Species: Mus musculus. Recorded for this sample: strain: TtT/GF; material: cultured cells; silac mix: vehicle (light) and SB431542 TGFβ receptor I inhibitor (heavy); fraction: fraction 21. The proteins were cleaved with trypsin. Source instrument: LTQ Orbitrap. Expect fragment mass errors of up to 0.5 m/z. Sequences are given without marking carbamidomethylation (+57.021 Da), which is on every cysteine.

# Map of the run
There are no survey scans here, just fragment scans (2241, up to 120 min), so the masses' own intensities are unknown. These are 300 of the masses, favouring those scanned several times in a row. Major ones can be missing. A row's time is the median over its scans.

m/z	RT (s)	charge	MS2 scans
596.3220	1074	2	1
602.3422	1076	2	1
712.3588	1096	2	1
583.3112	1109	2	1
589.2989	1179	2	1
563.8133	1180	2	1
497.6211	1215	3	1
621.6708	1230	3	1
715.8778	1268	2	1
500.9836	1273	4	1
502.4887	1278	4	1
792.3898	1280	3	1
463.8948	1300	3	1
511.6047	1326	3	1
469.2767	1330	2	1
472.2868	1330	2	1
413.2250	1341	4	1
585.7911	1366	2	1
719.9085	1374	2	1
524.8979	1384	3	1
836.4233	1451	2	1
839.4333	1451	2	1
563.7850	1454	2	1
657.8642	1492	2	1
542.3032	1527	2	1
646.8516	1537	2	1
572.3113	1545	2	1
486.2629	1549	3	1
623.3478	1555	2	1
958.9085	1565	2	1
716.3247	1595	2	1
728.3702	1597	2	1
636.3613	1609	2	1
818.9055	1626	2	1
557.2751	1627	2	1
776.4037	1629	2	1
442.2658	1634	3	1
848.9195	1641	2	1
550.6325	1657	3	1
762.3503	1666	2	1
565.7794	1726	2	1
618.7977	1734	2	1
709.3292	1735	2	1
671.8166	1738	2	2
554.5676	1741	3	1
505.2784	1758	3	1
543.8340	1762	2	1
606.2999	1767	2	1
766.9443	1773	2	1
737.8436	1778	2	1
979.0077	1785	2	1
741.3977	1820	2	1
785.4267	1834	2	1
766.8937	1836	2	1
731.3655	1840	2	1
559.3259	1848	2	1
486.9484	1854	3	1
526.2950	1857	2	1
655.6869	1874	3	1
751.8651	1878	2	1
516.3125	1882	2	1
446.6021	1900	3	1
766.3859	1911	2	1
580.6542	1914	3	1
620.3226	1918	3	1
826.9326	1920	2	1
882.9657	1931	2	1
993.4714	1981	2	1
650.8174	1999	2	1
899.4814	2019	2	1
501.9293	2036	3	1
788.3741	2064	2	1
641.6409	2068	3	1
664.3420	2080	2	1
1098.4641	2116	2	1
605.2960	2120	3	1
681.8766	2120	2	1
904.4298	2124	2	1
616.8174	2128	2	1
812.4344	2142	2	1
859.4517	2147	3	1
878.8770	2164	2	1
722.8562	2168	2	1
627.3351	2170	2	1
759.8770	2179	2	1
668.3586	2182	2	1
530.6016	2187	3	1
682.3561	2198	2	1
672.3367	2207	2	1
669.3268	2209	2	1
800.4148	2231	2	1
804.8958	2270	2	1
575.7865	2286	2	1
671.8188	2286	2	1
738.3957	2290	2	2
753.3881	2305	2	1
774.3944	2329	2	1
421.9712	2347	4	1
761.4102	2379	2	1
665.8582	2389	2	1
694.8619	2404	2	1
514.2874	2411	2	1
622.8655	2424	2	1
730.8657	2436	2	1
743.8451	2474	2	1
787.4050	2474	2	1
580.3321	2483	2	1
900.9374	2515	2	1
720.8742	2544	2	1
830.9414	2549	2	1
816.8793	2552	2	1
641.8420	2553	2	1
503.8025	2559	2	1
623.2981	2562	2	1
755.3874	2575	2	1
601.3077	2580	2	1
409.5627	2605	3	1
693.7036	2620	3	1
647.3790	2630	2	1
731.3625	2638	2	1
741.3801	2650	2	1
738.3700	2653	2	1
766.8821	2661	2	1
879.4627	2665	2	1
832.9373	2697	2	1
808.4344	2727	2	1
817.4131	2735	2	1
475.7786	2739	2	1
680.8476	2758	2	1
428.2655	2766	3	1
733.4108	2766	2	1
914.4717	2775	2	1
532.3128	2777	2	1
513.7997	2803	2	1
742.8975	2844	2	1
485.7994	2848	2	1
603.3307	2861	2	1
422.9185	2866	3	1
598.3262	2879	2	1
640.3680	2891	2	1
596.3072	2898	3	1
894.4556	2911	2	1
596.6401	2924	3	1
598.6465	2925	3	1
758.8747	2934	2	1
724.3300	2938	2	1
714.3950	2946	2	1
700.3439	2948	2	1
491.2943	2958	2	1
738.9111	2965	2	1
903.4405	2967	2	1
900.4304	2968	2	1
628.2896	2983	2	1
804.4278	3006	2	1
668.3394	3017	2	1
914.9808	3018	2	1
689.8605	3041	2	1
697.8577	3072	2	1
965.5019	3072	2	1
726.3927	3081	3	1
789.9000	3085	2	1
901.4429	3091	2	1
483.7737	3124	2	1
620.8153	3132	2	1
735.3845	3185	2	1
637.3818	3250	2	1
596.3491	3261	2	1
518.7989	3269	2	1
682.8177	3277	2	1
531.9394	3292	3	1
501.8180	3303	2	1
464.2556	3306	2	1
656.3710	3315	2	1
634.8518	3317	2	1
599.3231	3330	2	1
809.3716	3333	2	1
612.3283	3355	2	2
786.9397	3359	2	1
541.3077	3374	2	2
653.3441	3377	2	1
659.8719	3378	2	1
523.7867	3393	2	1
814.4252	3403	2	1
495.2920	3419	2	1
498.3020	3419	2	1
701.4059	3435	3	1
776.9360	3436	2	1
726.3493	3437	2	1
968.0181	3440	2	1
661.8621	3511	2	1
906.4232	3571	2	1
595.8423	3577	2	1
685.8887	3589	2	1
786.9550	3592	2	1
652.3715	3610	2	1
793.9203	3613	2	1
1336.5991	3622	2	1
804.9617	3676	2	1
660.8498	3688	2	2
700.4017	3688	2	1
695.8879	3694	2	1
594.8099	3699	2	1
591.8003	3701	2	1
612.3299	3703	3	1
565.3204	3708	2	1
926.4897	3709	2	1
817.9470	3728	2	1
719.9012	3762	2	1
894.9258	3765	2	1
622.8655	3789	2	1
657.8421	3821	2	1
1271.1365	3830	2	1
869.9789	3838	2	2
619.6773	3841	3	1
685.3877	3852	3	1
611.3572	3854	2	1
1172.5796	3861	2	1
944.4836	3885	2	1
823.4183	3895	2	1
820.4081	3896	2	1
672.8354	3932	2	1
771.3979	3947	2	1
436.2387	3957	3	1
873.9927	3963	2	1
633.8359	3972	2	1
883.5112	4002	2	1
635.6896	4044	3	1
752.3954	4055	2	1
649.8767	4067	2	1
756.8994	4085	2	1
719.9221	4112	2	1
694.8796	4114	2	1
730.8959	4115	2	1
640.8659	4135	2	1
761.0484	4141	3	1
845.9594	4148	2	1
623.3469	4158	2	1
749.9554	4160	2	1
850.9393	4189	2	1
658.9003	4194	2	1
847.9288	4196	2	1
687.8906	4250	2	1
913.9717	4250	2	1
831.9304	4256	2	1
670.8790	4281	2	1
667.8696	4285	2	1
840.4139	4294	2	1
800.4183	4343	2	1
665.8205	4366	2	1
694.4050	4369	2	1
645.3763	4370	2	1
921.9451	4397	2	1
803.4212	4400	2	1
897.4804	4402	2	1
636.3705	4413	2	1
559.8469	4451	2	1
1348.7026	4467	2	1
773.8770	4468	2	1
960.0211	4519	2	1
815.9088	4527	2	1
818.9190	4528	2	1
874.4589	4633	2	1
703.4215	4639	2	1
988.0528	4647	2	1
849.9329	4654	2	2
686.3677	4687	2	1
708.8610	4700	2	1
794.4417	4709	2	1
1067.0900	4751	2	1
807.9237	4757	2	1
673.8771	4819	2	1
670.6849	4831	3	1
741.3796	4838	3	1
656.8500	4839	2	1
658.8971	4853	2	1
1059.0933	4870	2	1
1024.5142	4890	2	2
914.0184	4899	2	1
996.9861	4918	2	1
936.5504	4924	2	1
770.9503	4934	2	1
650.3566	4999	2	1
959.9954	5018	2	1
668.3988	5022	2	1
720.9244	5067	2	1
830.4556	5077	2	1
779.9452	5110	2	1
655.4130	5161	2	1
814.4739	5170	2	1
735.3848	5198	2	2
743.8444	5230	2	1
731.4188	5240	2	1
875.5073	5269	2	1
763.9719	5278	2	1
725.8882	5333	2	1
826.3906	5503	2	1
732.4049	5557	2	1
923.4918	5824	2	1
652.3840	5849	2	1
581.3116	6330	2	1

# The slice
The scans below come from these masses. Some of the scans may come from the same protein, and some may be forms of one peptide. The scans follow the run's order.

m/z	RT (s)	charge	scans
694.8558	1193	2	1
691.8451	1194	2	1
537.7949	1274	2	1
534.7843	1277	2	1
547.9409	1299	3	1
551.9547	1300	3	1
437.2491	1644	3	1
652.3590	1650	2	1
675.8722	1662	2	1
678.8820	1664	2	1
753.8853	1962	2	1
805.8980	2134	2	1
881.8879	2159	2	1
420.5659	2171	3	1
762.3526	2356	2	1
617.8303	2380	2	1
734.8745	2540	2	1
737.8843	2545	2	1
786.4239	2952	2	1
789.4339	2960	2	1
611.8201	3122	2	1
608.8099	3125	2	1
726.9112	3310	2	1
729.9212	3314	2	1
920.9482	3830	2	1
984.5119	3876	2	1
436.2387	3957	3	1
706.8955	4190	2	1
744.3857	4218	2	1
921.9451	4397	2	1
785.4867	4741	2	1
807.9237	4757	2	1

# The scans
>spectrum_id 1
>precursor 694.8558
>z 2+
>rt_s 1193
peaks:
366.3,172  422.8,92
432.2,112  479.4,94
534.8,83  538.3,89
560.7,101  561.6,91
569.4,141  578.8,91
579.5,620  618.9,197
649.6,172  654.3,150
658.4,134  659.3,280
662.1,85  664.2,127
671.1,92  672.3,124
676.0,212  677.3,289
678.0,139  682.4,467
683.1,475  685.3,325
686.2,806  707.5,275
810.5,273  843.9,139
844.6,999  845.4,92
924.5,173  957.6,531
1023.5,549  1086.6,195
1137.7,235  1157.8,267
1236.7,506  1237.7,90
What each peak is: {"y3": 366.3, "y5": 579.5, "y6": 707.5, "y7": 844.6, "y7++": 422.8, "y8": 957.6, "y8++": 479.4, "y9": 1086.6, "y10": 1157.8, "b4": 432.2, "b6": 682.4, "b7": 810.5, "b8": 924.5, "b9": 1023.5, "b10": 1137.7, "b10++": 569.4, "b11": 1236.7, "b11++": 618.9, "precursor-H2O++": 686.2, "y7 isotope": 845.4, "b11 isotope": 1237.7}
Proposed peptides:
  ACAELHQNVNVK[Label:13C(6)], 99%
Source protein: Vacuolar protein sorting-associated protein 35 (Vps35, Q9EQH3)

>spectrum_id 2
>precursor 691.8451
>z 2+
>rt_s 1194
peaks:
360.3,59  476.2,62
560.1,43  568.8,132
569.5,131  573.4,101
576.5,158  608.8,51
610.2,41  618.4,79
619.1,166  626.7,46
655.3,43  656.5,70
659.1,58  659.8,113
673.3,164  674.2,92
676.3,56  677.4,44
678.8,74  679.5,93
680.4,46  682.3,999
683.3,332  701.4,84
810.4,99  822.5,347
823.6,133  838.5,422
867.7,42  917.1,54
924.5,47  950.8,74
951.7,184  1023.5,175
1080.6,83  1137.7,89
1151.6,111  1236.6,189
Relative to scan 1, the neutral mass is about 6.02 Da lighter. The peaks in common include that scan's b6, b7, b8, b9, b10, b10++, b11 and b11++. Moved by the same mass: scan 1's y3 to 360.3, y5 to 573.4, y6 to 701.4, y7 to 838.5, y8 to 951.7.
What each peak is: {"y3": 360.3, "y5": 573.4, "y6": 701.4, "y7": 838.5, "y8": 951.7, "y8++": 476.2, "y9": 1080.6, "y10": 1151.6, "y10++": 576.5, "y11++": 656.5, "b6": 682.3, "b7": 810.4, "b8": 924.5, "b9": 1023.5, "b10": 1137.7, "b10++": 569.5, "b11": 1236.6, "b11++": 619.1}
Proposed peptides:
  ACAELHQNVNVK, 99%
Source protein: Vacuolar protein sorting-associated protein 35 (Vps35, Q9EQH3)

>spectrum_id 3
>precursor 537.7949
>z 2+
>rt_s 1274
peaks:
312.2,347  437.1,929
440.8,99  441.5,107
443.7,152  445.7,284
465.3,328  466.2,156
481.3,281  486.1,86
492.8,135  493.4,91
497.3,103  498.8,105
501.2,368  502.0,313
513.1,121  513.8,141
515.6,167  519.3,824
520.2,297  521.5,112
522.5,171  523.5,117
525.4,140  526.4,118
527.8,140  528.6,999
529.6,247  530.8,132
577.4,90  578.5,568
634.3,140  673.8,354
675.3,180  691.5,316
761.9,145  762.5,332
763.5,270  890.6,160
What each peak is: {"y2": 312.2, "y3": 441.5, "y4": 578.5, "y5": 691.5, "y6": 762.5, "y7": 890.6, "b5": 497.3, "b6": 634.3, "precursor-H2O++": 528.6}
Proposed peptides:
  LAQALHEMR[Label:13C(6)], 99%
Source protein: Lamin-B1 (Lmnb1, P14733)

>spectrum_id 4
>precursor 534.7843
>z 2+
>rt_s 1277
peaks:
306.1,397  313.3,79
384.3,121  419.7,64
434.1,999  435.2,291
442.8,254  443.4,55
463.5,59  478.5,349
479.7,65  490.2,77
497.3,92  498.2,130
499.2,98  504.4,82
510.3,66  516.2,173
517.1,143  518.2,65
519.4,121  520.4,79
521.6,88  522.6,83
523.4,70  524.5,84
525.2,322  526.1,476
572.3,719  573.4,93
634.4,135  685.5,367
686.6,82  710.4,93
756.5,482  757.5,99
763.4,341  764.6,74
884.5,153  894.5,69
Compared with scan 3, this peptide measures about 6.02 Da lighter. The peaks in common include scan 3's b5 and b6. Moved by the same mass: that scan's y2 to 306.1, y3 to 435.2, y4 to 572.3, y5 to 685.5, y6 to 756.5.
What each peak is: {"y2": 306.1, "y3": 435.2, "y4": 572.3, "y5": 685.5, "y6": 756.5, "y7": 884.5, "y7++": 442.8, "y8++": 478.5, "b3": 313.3, "b4": 384.3, "b5": 497.3, "b6": 634.4, "b7": 763.4, "b8": 894.5, "precursor-H2O++": 526.1, "y4 isotope": 573.4, "y5 isotope": 686.6, "y6 isotope": 757.5}
Proposed peptides:
  LAQALHEMR, 99%
Source protein: Lamin-B1 (Lmnb1, P14733)

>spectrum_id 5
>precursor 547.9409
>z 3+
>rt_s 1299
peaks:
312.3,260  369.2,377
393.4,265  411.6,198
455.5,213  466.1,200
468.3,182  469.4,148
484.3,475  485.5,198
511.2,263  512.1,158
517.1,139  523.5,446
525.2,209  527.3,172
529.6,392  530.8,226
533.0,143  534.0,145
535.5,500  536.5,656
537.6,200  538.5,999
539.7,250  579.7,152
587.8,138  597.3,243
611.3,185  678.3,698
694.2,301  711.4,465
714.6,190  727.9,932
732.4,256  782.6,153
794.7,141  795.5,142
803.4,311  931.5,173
What each peak is: {"y3": 369.2, "y4": 484.3, "y5": 597.3, "y6": 711.4, "y10++": 587.8, "y12++": 694.2, "b4": 468.3, "b6": 732.4, "b7": 803.4, "b8": 931.5, "b9++": 523.5, "b7-H2O++": 393.4}
Proposed peptides:
  VRPDYTAQNLDHGR, 99%
Source protein: Small ribosomal subunit protein mS34 (Mrps34, Q9JIK9)

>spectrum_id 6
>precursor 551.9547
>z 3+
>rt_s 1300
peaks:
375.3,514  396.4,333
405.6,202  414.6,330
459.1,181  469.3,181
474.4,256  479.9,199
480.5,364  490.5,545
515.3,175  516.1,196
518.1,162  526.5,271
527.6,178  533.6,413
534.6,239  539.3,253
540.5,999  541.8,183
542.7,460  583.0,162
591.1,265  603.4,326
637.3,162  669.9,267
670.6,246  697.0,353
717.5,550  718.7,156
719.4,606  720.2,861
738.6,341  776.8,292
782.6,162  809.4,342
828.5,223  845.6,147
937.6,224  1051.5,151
What each peak is: {"y3": 375.3, "y4": 490.5, "y5": 603.4, "y6": 717.5, "y7": 845.6, "y8++": 459.1, "y10++": 591.1, "y12++": 697.0, "b4": 474.4, "b5": 637.3, "b6": 738.6, "b7++": 405.6, "b8": 937.6, "b8++": 469.3, "b9": 1051.5, "b9++": 526.5, "b10++": 583.0, "y7-NH3": 828.5, "b7-H2O++": 396.4, "y6 isotope": 718.7}
Proposed peptides:
  VR[Label:13C(6)]PDYTAQNLDHGR[Label:13C(6)], 99%
Source protein: Small ribosomal subunit protein mS34 (Mrps34, Q9JIK9)

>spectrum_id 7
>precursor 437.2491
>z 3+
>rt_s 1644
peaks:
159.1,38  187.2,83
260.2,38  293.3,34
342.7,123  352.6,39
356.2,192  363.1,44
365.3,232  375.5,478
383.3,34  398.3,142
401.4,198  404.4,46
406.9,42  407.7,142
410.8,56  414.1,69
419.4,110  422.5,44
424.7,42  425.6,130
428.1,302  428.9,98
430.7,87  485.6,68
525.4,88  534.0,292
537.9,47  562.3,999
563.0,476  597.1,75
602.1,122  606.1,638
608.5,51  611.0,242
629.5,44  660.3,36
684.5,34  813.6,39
What each peak is: {"y6": 684.5, "y6++": 342.7, "y7": 813.6, "y7++": 407.7, "y9++": 485.6, "y10++": 534.0, "y11++": 562.3, "y11+++": 375.5, "y12++": 606.1, "y12+++": 404.4, "b2": 187.2, "b9++": 430.7, "a2": 159.1, "b5 or y7-H2O++": 398.3}
Proposed peptides:
  VSGPGVEPHGVLR[Label:13C(6)], 99%
Source protein: Filamin-C (Flnc, Q8VHX6)

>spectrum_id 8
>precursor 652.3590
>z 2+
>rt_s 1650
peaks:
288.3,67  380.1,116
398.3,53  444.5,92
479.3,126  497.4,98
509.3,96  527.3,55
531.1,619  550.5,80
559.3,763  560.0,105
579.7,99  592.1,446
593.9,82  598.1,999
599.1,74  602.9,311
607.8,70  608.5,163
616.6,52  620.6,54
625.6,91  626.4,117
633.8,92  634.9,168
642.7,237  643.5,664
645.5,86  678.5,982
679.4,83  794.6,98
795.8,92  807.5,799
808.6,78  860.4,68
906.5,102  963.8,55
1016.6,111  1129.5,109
Relative to scan 7, the neutral mass is about 6.02 Da lighter. Shifted by that mass, divided by the ion's charge: scan 7's y6 to 678.5, y7 to 807.5, y10++ to 531.1, y11++ to 559.3, y12++ to 602.9.
What each peak is: {"y2": 288.3, "y6": 678.5, "y7": 807.5, "y8": 906.5, "y9": 963.8, "y10++": 531.1, "y11++": 559.3, "y12++": 602.9, "b5": 398.3, "b6": 497.4, "b7": 626.4, "b9": 860.4, "b11": 1016.6, "b12": 1129.5, "y11-H2O++": 550.5, "y12-H2O++": 593.9, "b5-H2O": 380.1, "b6-H2O": 479.3, "precursor-H2O++": 643.5, "y6 isotope": 679.4, "y7 isotope": 808.6}
Proposed peptides:
  VSGPGVEPHGVLR, 99%
Source protein: Filamin-C (Flnc, Q8VHX6)

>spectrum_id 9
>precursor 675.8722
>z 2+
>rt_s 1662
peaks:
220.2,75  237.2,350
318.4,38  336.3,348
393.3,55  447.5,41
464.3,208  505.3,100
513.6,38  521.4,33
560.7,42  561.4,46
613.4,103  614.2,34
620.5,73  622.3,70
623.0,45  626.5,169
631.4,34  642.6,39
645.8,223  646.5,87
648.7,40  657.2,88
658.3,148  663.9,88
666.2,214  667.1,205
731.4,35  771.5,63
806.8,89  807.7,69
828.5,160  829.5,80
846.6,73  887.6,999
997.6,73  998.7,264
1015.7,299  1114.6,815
What each peak is: {"y5": 505.3, "y6": 620.5, "y9": 887.6, "y10": 1015.7, "y11": 1114.6, "y12++": 626.5, "b2": 237.2, "b3": 336.3, "b4": 464.3, "b5": 561.4, "b7": 731.4, "b8": 846.6, "y10-H2O": 997.6, "y10-NH3": 998.7, "b2-NH3": 220.2, "b3-H2O": 318.4, "b4-NH3": 447.5, "b8-H2O": 828.5}
Proposed peptides:
  VHVQPAVDTSGIK, 99%
Source protein: Filamin-C (Flnc, Q8VHX6)

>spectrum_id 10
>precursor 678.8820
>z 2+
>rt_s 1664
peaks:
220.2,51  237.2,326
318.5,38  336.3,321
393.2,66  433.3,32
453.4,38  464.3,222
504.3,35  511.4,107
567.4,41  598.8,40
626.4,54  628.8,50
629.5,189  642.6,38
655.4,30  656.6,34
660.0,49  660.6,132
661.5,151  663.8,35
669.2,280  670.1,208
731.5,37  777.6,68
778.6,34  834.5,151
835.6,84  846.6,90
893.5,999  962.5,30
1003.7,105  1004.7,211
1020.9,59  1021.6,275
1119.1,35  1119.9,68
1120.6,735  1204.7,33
Compared with scan 9, this peptide measures about 6.02 Da heavier. Shared peaks include scan 9's b2, b3, b4, b7 and b8. Moved by the same mass, divided by the ion's charge: that scan's y6 to 626.4, y9 to 893.5, y10 to 1021.6, y11 to 1120.6, y12++ to 629.5.
What each peak is: {"y6": 626.4, "y9": 893.5, "y10": 1021.6, "y11": 1120.6, "y12++": 629.5, "b2": 237.2, "b3": 336.3, "b4": 464.3, "b7": 731.5, "b8": 846.6, "b12": 1204.7, "y4-NH3": 393.2, "b2-NH3": 220.2, "y5 or y10++": 511.4}
Proposed peptides:
  VHVQPAVDTSGIK[Label:13C(6)], 99%
Source protein: Filamin-C (Flnc, Q8VHX6)

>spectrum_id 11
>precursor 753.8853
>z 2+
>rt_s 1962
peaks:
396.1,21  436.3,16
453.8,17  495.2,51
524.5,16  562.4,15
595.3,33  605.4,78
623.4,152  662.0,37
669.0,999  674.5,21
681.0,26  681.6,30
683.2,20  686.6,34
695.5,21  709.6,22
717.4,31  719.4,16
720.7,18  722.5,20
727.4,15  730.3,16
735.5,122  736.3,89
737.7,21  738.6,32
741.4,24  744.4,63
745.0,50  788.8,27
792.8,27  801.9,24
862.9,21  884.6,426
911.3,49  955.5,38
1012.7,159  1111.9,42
What each peak is: {"y6": 562.4, "y10": 884.6, "y11": 955.5, "y12": 1012.7, "y16++": 669.0, "b5": 396.1, "b6": 495.2, "b8": 623.4, "b8-H2O": 605.4, "precursor-H2O++": 745.0}
Proposed peptides:
  GIPGAVGAPGPAGASGDR, 90%
Source protein: Collagen alpha-2(I) chain (Col1a2, Q01149)

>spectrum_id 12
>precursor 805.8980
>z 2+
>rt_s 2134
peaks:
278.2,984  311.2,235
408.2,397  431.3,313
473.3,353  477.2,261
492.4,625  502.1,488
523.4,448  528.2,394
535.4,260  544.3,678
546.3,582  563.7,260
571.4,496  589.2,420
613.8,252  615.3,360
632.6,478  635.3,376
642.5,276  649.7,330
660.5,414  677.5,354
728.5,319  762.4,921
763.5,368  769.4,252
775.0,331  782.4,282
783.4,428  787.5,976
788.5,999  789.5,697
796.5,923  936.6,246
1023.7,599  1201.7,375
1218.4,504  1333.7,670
What each peak is: {"y2": 278.2, "y4": 492.4, "y9": 936.6, "y10": 1023.7, "b14": 1333.7, "y7 or b8": 762.4}
Proposed peptides:
  VNMSGVSSSNGVVDPR[Label:13C(6)], 85%
Source protein: Ubiquitin-conjugating enzyme E2 variant 1 (Ube2v1, Q9CZY3)

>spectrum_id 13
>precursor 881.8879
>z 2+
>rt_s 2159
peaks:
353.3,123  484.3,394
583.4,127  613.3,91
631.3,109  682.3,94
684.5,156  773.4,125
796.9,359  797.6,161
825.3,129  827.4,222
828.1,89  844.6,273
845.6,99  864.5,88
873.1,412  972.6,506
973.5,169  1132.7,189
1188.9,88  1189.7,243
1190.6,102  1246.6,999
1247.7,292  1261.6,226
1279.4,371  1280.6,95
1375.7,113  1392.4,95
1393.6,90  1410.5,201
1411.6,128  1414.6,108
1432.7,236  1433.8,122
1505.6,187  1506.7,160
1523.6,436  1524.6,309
What each peak is: {"y3": 353.3, "y4": 484.3, "y5": 583.4, "y6": 684.5, "y7": 844.6, "y9": 972.6, "y10": 1132.7, "y11": 1189.7, "y12": 1246.6, "y13": 1375.7, "y14": 1432.7, "y15++": 796.9, "y16++": 825.3, "b7": 631.3, "b13": 1279.4, "b14": 1410.5, "b15": 1523.6, "y7-NH3": 827.4, "y14-H2O": 1414.6, "b7-H2O": 613.3, "b8-H2O": 773.4, "b13-H2O": 1261.6, "b14-H2O": 1392.4, "b15-H2O": 1505.6, "precursor-H2O++": 873.1, "y7 isotope": 845.6, "y9 isotope": 973.5, "y11 isotope": 1190.6, "y12 isotope": 1247.7, "b13 isotope": 1280.6, "b14-H2O isotope": 1393.6, "b14 isotope": 1411.6, "y14 isotope": 1433.8, "b15-H2O isotope": 1506.7, "b15 isotope": 1524.6}
Proposed peptides:
  LGCGEGGCGACTVMISK[Label:13C(6)], 99%
Source protein: Xanthine dehydrogenase/oxidase (Xdh, Q00519)

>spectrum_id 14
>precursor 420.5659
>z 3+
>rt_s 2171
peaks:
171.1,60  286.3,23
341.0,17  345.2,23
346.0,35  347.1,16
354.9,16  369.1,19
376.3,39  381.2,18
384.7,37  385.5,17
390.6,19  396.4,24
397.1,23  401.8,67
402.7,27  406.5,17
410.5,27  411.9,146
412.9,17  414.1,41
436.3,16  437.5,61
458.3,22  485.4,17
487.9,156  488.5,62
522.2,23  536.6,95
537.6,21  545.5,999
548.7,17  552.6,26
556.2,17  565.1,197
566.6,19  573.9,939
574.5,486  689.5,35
What each peak is: {"y3": 410.5, "y5": 552.6, "y6": 689.5, "y7++": 401.8, "y8++": 437.5, "y9++": 487.9, "y10++": 545.5, "y11++": 573.9, "b2": 171.1, "b5": 458.3, "y10-H2O++": 536.6, "y11-H2O++": 565.1}
Proposed peptides:
  LGDTALHAAAWK[Label:13C(6)], 99%
Source protein: Osteoclast-stimulating factor 1 (Ostf1, Q62422)

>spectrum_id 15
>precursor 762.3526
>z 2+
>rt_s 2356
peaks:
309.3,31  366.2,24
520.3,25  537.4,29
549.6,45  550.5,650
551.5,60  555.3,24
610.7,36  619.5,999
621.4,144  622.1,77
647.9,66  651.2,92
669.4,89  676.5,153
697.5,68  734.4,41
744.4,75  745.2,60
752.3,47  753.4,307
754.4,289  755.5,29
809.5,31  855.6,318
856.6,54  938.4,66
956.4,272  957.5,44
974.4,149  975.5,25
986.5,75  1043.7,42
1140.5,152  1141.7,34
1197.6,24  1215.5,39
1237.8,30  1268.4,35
What each peak is: {"y3": 309.3, "y6": 550.5, "y7": 697.5, "y9": 855.6, "y10": 986.5, "y11": 1043.7, "y12": 1140.5, "y13": 1237.8, "y13++": 619.5, "y14++": 647.9, "y15++": 676.5, "b8": 669.4, "b11": 974.4, "b14": 1215.5, "b5-H2O": 366.2, "b7-H2O": 520.3, "b8-H2O": 651.2, "b9-H2O": 752.3, "b10-H2O": 809.5, "b11-H2O": 956.4, "b14-H2O": 1197.6, "precursor-H2O++": 753.4, "y6 isotope": 551.5, "y9 isotope": 856.6, "b11-H2O isotope": 957.5, "b11 isotope": 975.5, "y12 isotope": 1141.7}
Proposed peptides:
  GDGGPPGMTGFP[Oxidation]GAAGR[Label:13C(6)], 90%
Source protein: Collagen alpha-2(I) chain (Col1a2, Q01149)

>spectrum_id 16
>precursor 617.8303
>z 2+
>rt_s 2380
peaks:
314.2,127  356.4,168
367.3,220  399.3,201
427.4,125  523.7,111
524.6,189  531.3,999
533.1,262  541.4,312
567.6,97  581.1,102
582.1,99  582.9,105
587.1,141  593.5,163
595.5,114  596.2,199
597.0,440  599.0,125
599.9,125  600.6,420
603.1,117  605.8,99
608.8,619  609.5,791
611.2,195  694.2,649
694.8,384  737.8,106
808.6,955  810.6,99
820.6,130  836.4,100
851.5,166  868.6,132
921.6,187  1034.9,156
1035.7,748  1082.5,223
What each peak is: {"y3": 367.3, "y7": 808.6, "y8": 921.6, "y9": 1035.7, "b3": 314.2, "b4": 427.4, "b5": 541.4, "b8": 868.6, "b10": 1082.5, "b8-NH3": 851.5, "a4": 399.3, "precursor-H2O++": 608.8}
Proposed peptides:
  AQNLNPMVDVK[Label:13C(6)], 99%
Source protein: SUMO-activating enzyme subunit 1 (Sae1, Q9R1T2)

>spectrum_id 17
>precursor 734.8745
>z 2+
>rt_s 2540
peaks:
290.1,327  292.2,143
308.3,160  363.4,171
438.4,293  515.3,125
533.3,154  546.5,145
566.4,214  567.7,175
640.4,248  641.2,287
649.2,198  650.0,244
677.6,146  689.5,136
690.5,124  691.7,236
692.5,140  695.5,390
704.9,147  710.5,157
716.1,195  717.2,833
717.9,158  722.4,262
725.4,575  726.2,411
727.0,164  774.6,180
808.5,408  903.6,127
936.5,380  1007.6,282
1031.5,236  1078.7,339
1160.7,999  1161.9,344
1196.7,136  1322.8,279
What each peak is: {"y3": 438.4, "y4": 566.4, "y5": 695.5, "y6": 808.5, "y7": 936.5, "y8": 1007.6, "y9": 1078.7, "y11++": 650.0, "b6": 533.3, "b8": 774.6, "b9": 903.6, "b10": 1031.5, "b12": 1322.8, "b6-H2O": 515.3, "precursor-H2O++": 725.4}
Proposed peptides:
  VAGYAAQLEQYQK, 99%
Source protein: Alpha-soluble NSF attachment protein (Napa, Q9DB05)

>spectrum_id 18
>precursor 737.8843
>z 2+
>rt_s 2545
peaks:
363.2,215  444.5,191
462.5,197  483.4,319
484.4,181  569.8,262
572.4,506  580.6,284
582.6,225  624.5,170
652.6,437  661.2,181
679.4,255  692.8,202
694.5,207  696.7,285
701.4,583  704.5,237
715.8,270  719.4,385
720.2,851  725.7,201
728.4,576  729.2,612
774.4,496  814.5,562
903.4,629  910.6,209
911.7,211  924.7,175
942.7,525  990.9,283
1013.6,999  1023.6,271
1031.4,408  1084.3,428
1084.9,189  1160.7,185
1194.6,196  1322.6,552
Relative to scan 17, this peptide measures about 6.02 Da heavier. Recurring here: that scan's b8, b9, b10 and b12. Moved by the same mass: scan 17's y3 to 444.5, y4 to 572.4, y5 to 701.4, y6 to 814.5, y7 to 942.7.
What each peak is: {"y3": 444.5, "y4": 572.4, "y5": 701.4, "y6": 814.5, "y7": 942.7, "y8": 1013.6, "y9": 1084.3, "y10++": 624.5, "b5": 462.5, "b7": 661.2, "b8": 774.4, "b9": 903.4, "b10": 1031.4, "b11": 1194.6, "b12": 1322.6, "y12-H2O++": 679.4, "a4": 363.2, "precursor-H2O++": 729.2}
Proposed peptides:
  VAGYAAQLEQYQK[Label:13C(6)], 99%
Source protein: Alpha-soluble NSF attachment protein (Napa, Q9DB05)

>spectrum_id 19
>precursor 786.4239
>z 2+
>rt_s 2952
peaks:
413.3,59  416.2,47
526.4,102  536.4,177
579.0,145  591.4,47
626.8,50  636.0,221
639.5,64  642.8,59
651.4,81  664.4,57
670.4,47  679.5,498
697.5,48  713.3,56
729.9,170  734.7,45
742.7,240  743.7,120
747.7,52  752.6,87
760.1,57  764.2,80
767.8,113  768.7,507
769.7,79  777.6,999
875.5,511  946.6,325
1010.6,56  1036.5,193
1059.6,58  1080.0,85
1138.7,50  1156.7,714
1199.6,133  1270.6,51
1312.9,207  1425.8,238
What each peak is: {"y4": 536.4, "y5": 651.4, "y7": 875.5, "y8": 946.6, "y9": 1059.6, "y10": 1156.7, "y10++": 579.0, "y11": 1270.6, "y11++": 636.0, "y12++": 679.5, "y13++": 729.9, "b4": 416.2, "b7": 697.5, "b10": 1036.5, "b11": 1199.6, "b12": 1312.9, "b13": 1425.8, "y10-H2O": 1138.7, "y11-H2O++": 626.8, "y12-H2O++": 670.4, "precursor-H2O++": 777.6}
Proposed peptides:
  LTSNPLASHDYILK, 99%
Source protein: Endoplasmic reticulum-Golgi intermediate compartment protein 1 (Ergic1, Q9DC16)

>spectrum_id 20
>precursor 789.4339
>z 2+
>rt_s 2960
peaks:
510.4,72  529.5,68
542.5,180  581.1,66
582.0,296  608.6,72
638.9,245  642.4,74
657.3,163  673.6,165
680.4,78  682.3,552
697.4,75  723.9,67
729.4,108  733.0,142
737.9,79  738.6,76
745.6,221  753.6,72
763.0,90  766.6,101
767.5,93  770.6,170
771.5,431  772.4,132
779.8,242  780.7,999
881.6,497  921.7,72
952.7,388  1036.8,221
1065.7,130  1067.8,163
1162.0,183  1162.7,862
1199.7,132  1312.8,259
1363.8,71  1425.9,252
Relative to scan 19, the neutral mass is about 6.02 Da heavier. The peaks in common include that scan's b7, b10, b11, b12 and b13. Shifted by that mass: that scan's y4 to 542.5, y7 to 881.6, y8 to 952.7, y9 to 1065.7, y10 to 1162.7.
What each peak is: {"y4": 542.5, "y7": 881.6, "y8": 952.7, "y9": 1065.7, "y10": 1162.7, "y10++": 582.0, "y11++": 638.9, "y12": 1363.8, "y12++": 682.3, "y13++": 733.0, "b7": 697.4, "b9": 921.7, "b10": 1036.8, "b11": 1199.7, "b12": 1312.8, "b13": 1425.9, "y12-H2O++": 673.6, "b6-H2O": 608.6, "b7-NH3": 680.4, "b8-H2O": 766.6, "precursor-H2O++": 780.7}
Proposed peptides:
  LTSNPLASHDYILK[Label:13C(6)], 99%
Source protein: Endoplasmic reticulum-Golgi intermediate compartment protein 1 (Ergic1, Q9DC16)

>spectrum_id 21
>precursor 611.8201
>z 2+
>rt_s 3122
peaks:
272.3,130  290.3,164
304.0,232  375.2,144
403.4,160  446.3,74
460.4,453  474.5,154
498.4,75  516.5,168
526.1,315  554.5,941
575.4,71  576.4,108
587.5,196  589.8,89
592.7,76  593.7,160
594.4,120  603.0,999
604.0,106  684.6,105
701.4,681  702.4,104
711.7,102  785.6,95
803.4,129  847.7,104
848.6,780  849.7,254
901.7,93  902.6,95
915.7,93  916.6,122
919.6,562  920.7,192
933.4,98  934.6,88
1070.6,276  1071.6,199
What each peak is: {"y2": 290.3, "y3": 403.4, "y4": 516.5, "y5": 587.5, "y6": 701.4, "y7": 848.6, "y8": 919.6, "y8++": 460.4, "y9++": 526.1, "y10++": 554.5, "b3": 304.0, "b4": 375.2, "b9": 933.4, "b10": 1070.6, "y2-H2O": 272.3, "y4-H2O": 498.4, "y8-NH3": 902.6, "b8-NH3": 803.4, "b9-NH3": 916.6, "precursor-H2O++": 603.0, "y6 isotope": 702.4, "y7 isotope": 849.7, "y8 isotope": 920.7, "b10 isotope": 1071.6}
Proposed peptides:
  DGMAFNALIHK[Label:13C(6)], 99%
Source protein: Spectrin beta chain, non-erythrocytic 1 (Sptbn1, Q62261)

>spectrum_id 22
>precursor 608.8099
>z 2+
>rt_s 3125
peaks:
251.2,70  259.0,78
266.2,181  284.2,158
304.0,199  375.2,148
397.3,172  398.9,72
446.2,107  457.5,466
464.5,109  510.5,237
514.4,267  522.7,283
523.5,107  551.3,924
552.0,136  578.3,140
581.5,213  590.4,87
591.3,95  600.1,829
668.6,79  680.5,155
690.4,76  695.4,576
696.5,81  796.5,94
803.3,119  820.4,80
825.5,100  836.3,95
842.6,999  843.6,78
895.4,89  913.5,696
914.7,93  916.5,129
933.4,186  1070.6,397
Compared with scan 21, the neutral mass is about 6.02 Da lighter. Shared peaks include that scan's b3, b4, b9 and b10. Shifted by that mass: that scan's y2 to 284.2, y3 to 397.3, y4 to 510.5, y5 to 581.5, y6 to 695.4.
What each peak is: {"y2": 284.2, "y3": 397.3, "y4": 510.5, "y5": 581.5, "y6": 695.4, "y7": 842.6, "y8": 913.5, "y8++": 457.5, "y9++": 522.7, "y10++": 551.3, "b3": 304.0, "b4": 375.2, "b8": 820.4, "b9": 933.4, "b10": 1070.6, "y2-H2O": 266.2, "y7-NH3": 825.5, "b7-NH3": 690.4, "b8-NH3": 803.3, "b9-NH3": 916.5, "precursor-H2O++": 600.1, "y6 isotope": 696.5, "y7 isotope": 843.6, "y8 isotope": 914.7}
Proposed peptides:
  DGMAFNALIHK, 99%
Source protein: Spectrin beta chain, non-erythrocytic 1 (Sptbn1, Q62261)

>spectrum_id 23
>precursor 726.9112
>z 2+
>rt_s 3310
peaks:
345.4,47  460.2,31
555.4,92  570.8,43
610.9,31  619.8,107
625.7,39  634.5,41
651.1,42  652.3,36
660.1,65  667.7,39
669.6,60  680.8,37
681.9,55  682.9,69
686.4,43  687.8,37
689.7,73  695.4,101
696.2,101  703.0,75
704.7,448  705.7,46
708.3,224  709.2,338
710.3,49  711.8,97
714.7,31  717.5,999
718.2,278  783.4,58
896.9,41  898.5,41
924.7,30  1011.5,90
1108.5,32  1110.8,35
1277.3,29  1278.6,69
What each peak is: {"y3": 345.4, "y5": 555.4, "y6": 669.6, "y7": 783.4, "y9": 1011.5, "y10": 1110.8, "y11++": 619.8, "b8": 898.5, "b10": 1108.5, "b12": 1278.6, "precursor-H2O++": 717.5}
Proposed peptides:
  LTQVDLNNPIAVR, 99%
Source protein: N-acetylated-alpha-linked acidic dipeptidase 2 (Naalad2, Q9CZR2)

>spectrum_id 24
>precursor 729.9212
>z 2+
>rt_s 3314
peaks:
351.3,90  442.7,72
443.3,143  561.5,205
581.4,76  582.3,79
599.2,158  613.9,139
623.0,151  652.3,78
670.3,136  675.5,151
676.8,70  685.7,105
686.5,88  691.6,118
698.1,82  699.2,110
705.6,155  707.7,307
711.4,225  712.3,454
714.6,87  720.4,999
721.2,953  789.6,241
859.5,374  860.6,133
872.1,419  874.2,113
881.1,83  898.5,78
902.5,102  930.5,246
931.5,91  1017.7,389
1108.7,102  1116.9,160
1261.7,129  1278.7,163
Against scan 23, the neutral mass is about 6.02 Da heavier. The peaks in common include that scan's b8, b10 and b12. Moved by the same mass: that scan's y3 to 351.3, y5 to 561.5, y6 to 675.5, y7 to 789.6, y9 to 1017.7.
What each peak is: {"y3": 351.3, "y5": 561.5, "y6": 675.5, "y7": 789.6, "y8": 902.5, "y9": 1017.7, "y11++": 623.0, "b8": 898.5, "b10": 1108.7, "b12": 1278.7, "y11-H2O++": 613.9, "b6-H2O": 652.3, "b12-NH3": 1261.7}
Proposed peptides:
  LTQVDLNNPIAVR[Label:13C(6)], 99%
Source protein: N-acetylated-alpha-linked acidic dipeptidase 2 (Naalad2, Q9CZR2)

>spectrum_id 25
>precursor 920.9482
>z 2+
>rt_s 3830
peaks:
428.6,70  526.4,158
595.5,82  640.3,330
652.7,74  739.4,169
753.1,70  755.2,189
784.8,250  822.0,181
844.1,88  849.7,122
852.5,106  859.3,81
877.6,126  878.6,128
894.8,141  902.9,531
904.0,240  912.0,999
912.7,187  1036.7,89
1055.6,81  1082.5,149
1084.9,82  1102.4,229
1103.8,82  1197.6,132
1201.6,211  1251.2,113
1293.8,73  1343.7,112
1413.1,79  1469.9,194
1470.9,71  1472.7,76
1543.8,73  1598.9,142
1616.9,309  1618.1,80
What each peak is: {"y4": 526.4, "y5": 640.3, "y6": 739.4, "y7": 852.5, "y9": 1082.5, "y11": 1343.7, "y12": 1472.7, "y13": 1543.8, "y14++": 822.0, "b10": 1102.4, "b11": 1201.6, "b6-NH3": 595.5, "precursor-H2O++": 912.0}
Proposed peptides:
  VVVAENFDDIVNEEDK[Label:13C(6)], 99%
Source protein: Protein disulfide-isomerase A3 (Pdia3, P27773)

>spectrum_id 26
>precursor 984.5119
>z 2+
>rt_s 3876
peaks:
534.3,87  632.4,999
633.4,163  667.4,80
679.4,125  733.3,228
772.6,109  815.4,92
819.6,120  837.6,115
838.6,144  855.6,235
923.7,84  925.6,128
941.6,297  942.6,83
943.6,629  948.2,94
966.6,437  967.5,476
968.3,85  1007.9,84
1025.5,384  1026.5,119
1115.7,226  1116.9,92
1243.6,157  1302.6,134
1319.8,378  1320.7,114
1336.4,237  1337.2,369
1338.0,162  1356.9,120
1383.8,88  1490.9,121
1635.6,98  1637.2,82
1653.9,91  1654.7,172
What each peak is: {"y6": 632.4, "y7": 733.3, "y9": 943.6, "y11": 1115.7, "y13": 1243.6, "y14++": 679.4, "b11": 1025.5, "b16": 1490.9, "b17": 1653.9, "y9-H2O": 925.6, "b14-NH3": 1319.8, "y6 isotope": 633.4, "b11 isotope": 1026.5, "y11 isotope": 1116.9, "b14-NH3 isotope": 1320.7}
Proposed peptides:
  GNVLNLNGAGDPLTPGYPAK, 90%
Source protein: N-acetylated-alpha-linked acidic dipeptidase 2 (Naalad2, Q9CZR2)

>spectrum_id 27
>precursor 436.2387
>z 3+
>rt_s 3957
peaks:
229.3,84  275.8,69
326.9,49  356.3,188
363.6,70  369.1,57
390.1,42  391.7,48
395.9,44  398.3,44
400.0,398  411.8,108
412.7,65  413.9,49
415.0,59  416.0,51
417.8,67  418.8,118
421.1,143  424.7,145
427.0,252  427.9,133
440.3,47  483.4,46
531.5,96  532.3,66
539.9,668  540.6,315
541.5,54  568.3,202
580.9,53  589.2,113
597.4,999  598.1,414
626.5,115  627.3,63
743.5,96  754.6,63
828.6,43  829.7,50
What each peak is: {"y3": 440.3, "y4": 568.3, "y6": 828.6, "y6++": 415.0, "y7++": 483.4, "y8++": 539.9, "y9++": 597.4, "b2": 229.3, "b5": 626.5}
Proposed peptides:
  IDLHFLQQMR[Label:13C(6)], 99%
Source protein: Deaminated glutathione amidase (Nit1, Q8VDK1)

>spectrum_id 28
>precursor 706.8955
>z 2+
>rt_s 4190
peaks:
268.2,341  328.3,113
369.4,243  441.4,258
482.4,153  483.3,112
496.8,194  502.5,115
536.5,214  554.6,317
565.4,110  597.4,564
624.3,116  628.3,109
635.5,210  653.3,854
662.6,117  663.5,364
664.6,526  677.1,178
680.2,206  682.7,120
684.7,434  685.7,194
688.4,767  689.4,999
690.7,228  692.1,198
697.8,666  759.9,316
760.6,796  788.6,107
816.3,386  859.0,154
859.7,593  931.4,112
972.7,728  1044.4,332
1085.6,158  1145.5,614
What each peak is: {"y2": 268.2, "y3": 369.4, "y4": 482.4, "y5": 597.4, "y6": 760.6, "y7": 859.7, "y8": 972.7, "y9": 1085.6, "b5": 328.3, "b6": 441.4, "b7": 554.6, "b8": 653.3, "b10": 931.4, "b12": 1145.5, "b8-H2O": 635.5, "precursor-H2O++": 697.8}
Proposed peptides:
  GAAGALLVYDITSR[Label:13C(6)], 99%
Source protein: Ras-related protein Rab-4B (Rab4b, Q91ZR1) (or a close relative)

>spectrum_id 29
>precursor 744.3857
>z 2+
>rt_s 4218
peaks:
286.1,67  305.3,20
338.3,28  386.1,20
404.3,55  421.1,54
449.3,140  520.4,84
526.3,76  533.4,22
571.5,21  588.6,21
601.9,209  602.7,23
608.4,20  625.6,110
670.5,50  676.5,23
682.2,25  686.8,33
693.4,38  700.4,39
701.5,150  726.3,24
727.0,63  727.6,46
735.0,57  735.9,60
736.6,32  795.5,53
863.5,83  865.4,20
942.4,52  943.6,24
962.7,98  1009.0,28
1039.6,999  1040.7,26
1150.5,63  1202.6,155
What each peak is: {"y3": 338.3, "y5": 526.3, "y6": 625.6, "y8": 795.5, "y10": 1039.6, "y10++": 520.4, "y11": 1202.6, "y11++": 601.9, "b3": 286.1, "b4": 449.3, "b6": 693.4, "b8": 863.5, "b9": 962.7, "b11": 1150.5, "y6-NH3": 608.4, "y10 isotope": 1040.7}
Proposed peptides:
  GEVYPFGIVGMANK[Label:13C(6)], 99%
Source protein: Cold shock domain-containing protein E1 (Csde1, Q91W50)

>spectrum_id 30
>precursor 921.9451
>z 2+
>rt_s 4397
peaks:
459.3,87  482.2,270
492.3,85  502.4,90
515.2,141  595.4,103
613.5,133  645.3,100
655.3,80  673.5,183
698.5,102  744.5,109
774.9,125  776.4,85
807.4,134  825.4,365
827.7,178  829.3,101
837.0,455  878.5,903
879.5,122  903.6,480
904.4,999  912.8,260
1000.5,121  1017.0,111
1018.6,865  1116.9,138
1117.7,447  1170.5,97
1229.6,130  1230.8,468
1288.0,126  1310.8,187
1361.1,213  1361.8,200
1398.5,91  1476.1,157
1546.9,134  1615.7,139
What each peak is: {"y5": 515.2, "y7": 673.5, "y8": 744.5, "y9": 904.4, "y10": 1018.6, "y11": 1117.7, "y12": 1230.8, "y13": 1361.8, "y16++": 837.0, "b5": 482.2, "b6": 613.5, "b8": 825.4, "b11": 1170.5, "b15": 1546.9, "y7-H2O": 655.3, "y10-H2O": 1000.5, "b6-H2O": 595.4, "b8-H2O": 807.4, "b13-H2O": 1310.8, "b16-H2O": 1615.7, "a7": 698.5, "precursor-H2O++": 912.8}
Proposed peptides:
  LGPVDMLVNCAGTSMSGK[Label:13C(6)], 99%
Source protein: 3-ketodihydrosphingosine reductase (Kdsr, Q6GV12)

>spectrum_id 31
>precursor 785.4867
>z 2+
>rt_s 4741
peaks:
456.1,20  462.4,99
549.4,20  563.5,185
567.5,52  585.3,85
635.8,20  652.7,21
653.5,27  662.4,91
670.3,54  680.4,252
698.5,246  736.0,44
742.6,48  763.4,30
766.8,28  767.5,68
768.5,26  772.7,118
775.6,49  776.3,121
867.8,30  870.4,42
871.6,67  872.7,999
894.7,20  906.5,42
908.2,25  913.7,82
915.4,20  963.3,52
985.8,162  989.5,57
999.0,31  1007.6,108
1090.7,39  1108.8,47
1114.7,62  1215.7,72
What each peak is: {"y4": 462.4, "y5": 563.5, "y6": 662.4, "y7": 775.6, "y8": 872.7, "y9": 985.8, "y10": 1114.7, "y11": 1215.7, "b6": 585.3, "b7": 698.5, "b10": 1007.6, "b11": 1108.8, "b6-H2O": 567.5, "b7-H2O": 680.4, "b10-H2O": 989.5, "b11-H2O": 1090.7, "a8": 767.5}
Proposed peptides:
  LLGATELPIVTPALR[Label:13C(6)], 99%
Source protein: Importin subunit alpha-1 (Kpna2, P52293)

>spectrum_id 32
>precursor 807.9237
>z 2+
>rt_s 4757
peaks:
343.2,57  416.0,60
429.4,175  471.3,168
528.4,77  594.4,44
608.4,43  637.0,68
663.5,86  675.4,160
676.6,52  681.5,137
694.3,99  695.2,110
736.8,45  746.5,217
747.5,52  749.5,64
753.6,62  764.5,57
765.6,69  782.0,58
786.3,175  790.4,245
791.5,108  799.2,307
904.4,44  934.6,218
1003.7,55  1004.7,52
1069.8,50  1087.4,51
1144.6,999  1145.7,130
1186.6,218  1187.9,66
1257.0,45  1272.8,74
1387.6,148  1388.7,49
What each peak is: {"y3": 429.4, "y4": 528.4, "y5": 675.4, "y6": 746.5, "y8": 934.6, "y10": 1144.6, "y11": 1272.8, "y11++": 637.0, "y12": 1387.6, "y12++": 694.3, "b3": 343.2, "b4": 471.3, "b6": 681.5, "b11": 1186.6, "y13-H2O++": 749.5, "b6-H2O": 663.5, "precursor-H2O++": 799.2, "y5 isotope": 676.6, "y6 isotope": 747.5, "y10 isotope": 1145.7, "y12 isotope": 1388.7}
Proposed peptides:
  VQDQPLGMAFVTFR[Label:13C(6)], 99%
Source protein: Mechanosensitive cation channel TMEM63A (Tmem63a, Q91YT8)

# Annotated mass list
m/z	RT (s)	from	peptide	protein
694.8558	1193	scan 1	ACAELHQNVNVK[Label:13C(6)]	Vps35
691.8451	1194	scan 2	ACAELHQNVNVK	Vps35
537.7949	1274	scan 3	LAQALHEMR[Label:13C(6)]	Lmnb1
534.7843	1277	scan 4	LAQALHEMR	Lmnb1
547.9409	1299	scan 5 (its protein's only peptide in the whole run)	VRPDYTAQNLDHGR	Mrps34 (rests on one peptide)
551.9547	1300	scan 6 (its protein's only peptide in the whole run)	VR[Label:13C(6)]PDYTAQNLDHGR[Label:13C(6)]	Mrps34 (rests on one peptide)
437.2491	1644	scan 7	VSGPGVEPHGVLR[Label:13C(6)]	Flnc
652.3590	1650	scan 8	VSGPGVEPHGVLR	Flnc
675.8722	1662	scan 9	VHVQPAVDTSGIK	Flnc
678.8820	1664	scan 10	VHVQPAVDTSGIK[Label:13C(6)]	Flnc
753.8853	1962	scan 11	GIPGAVGAPGPAGASGDR	Col1a2
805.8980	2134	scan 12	VNMSGVSSSNGVVDPR[Label:13C(6)]	Ube2v1
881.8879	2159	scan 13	LGCGEGGCGACTVMISK[Label:13C(6)]	Xdh
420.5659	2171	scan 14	LGDTALHAAAWK[Label:13C(6)]	Ostf1
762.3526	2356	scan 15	GDGGPPGMTGFP[Oxidation]GAAGR[Label:13C(6)]	Col1a2
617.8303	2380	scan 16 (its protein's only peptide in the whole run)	AQNLNPMVDVK[Label:13C(6)]	Sae1 (rests on one peptide)
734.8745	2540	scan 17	VAGYAAQLEQYQK	Napa
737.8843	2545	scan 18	VAGYAAQLEQYQK[Label:13C(6)]	Napa
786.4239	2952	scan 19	LTSNPLASHDYILK	Ergic1
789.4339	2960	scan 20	LTSNPLASHDYILK[Label:13C(6)]	Ergic1
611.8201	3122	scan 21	DGMAFNALIHK[Label:13C(6)]	Sptbn1
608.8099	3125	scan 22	DGMAFNALIHK	Sptbn1
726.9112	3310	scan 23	LTQVDLNNPIAVR	Naalad2
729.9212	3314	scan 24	LTQVDLNNPIAVR[Label:13C(6)]	Naalad2
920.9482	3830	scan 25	VVVAENFDDIVNEEDK[Label:13C(6)]	Pdia3
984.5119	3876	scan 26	GNVLNLNGAGDPLTPGYPAK	Naalad2
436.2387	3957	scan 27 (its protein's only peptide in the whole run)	IDLHFLQQMR[Label:13C(6)]	Nit1 (rests on one peptide)
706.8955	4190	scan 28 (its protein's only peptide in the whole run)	GAAGALLVYDITSR[Label:13C(6)]	Rab4b (or a close relative) (rests on one peptide)
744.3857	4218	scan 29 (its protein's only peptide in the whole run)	GEVYPFGIVGMANK[Label:13C(6)]	Csde1 (rests on one peptide)
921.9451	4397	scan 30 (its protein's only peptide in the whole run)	LGPVDMLVNCAGTSMSGK[Label:13C(6)]	Kdsr (rests on one peptide)
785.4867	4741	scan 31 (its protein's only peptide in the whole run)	LLGATELPIVTPALR[Label:13C(6)]	Kpna2 (rests on one peptide)
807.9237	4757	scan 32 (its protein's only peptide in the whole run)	VQDQPLGMAFVTFR[Label:13C(6)]	Tmem63a (rests on one peptide)

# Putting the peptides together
- Scans 7, 8, 9 and 10: 2 peptides of Filamin-C (Flnc, Q8VHX6). These scans cover residues 1243-1268 of its 2726 residues.
- Scans 11 and 15: 2 peptides of Collagen alpha-2(I) chain (Col1a2, Q01149). These scans cover residues 682-699 and 784-800 of its 1372 residues.
- Scans 23, 24 and 26: 2 peptides of N-acetylated-alpha-linked acidic dipeptidase 2 (Naalad2, Q9CZR2). These scans cover residues 246-265 and 640-652 of its 740 residues.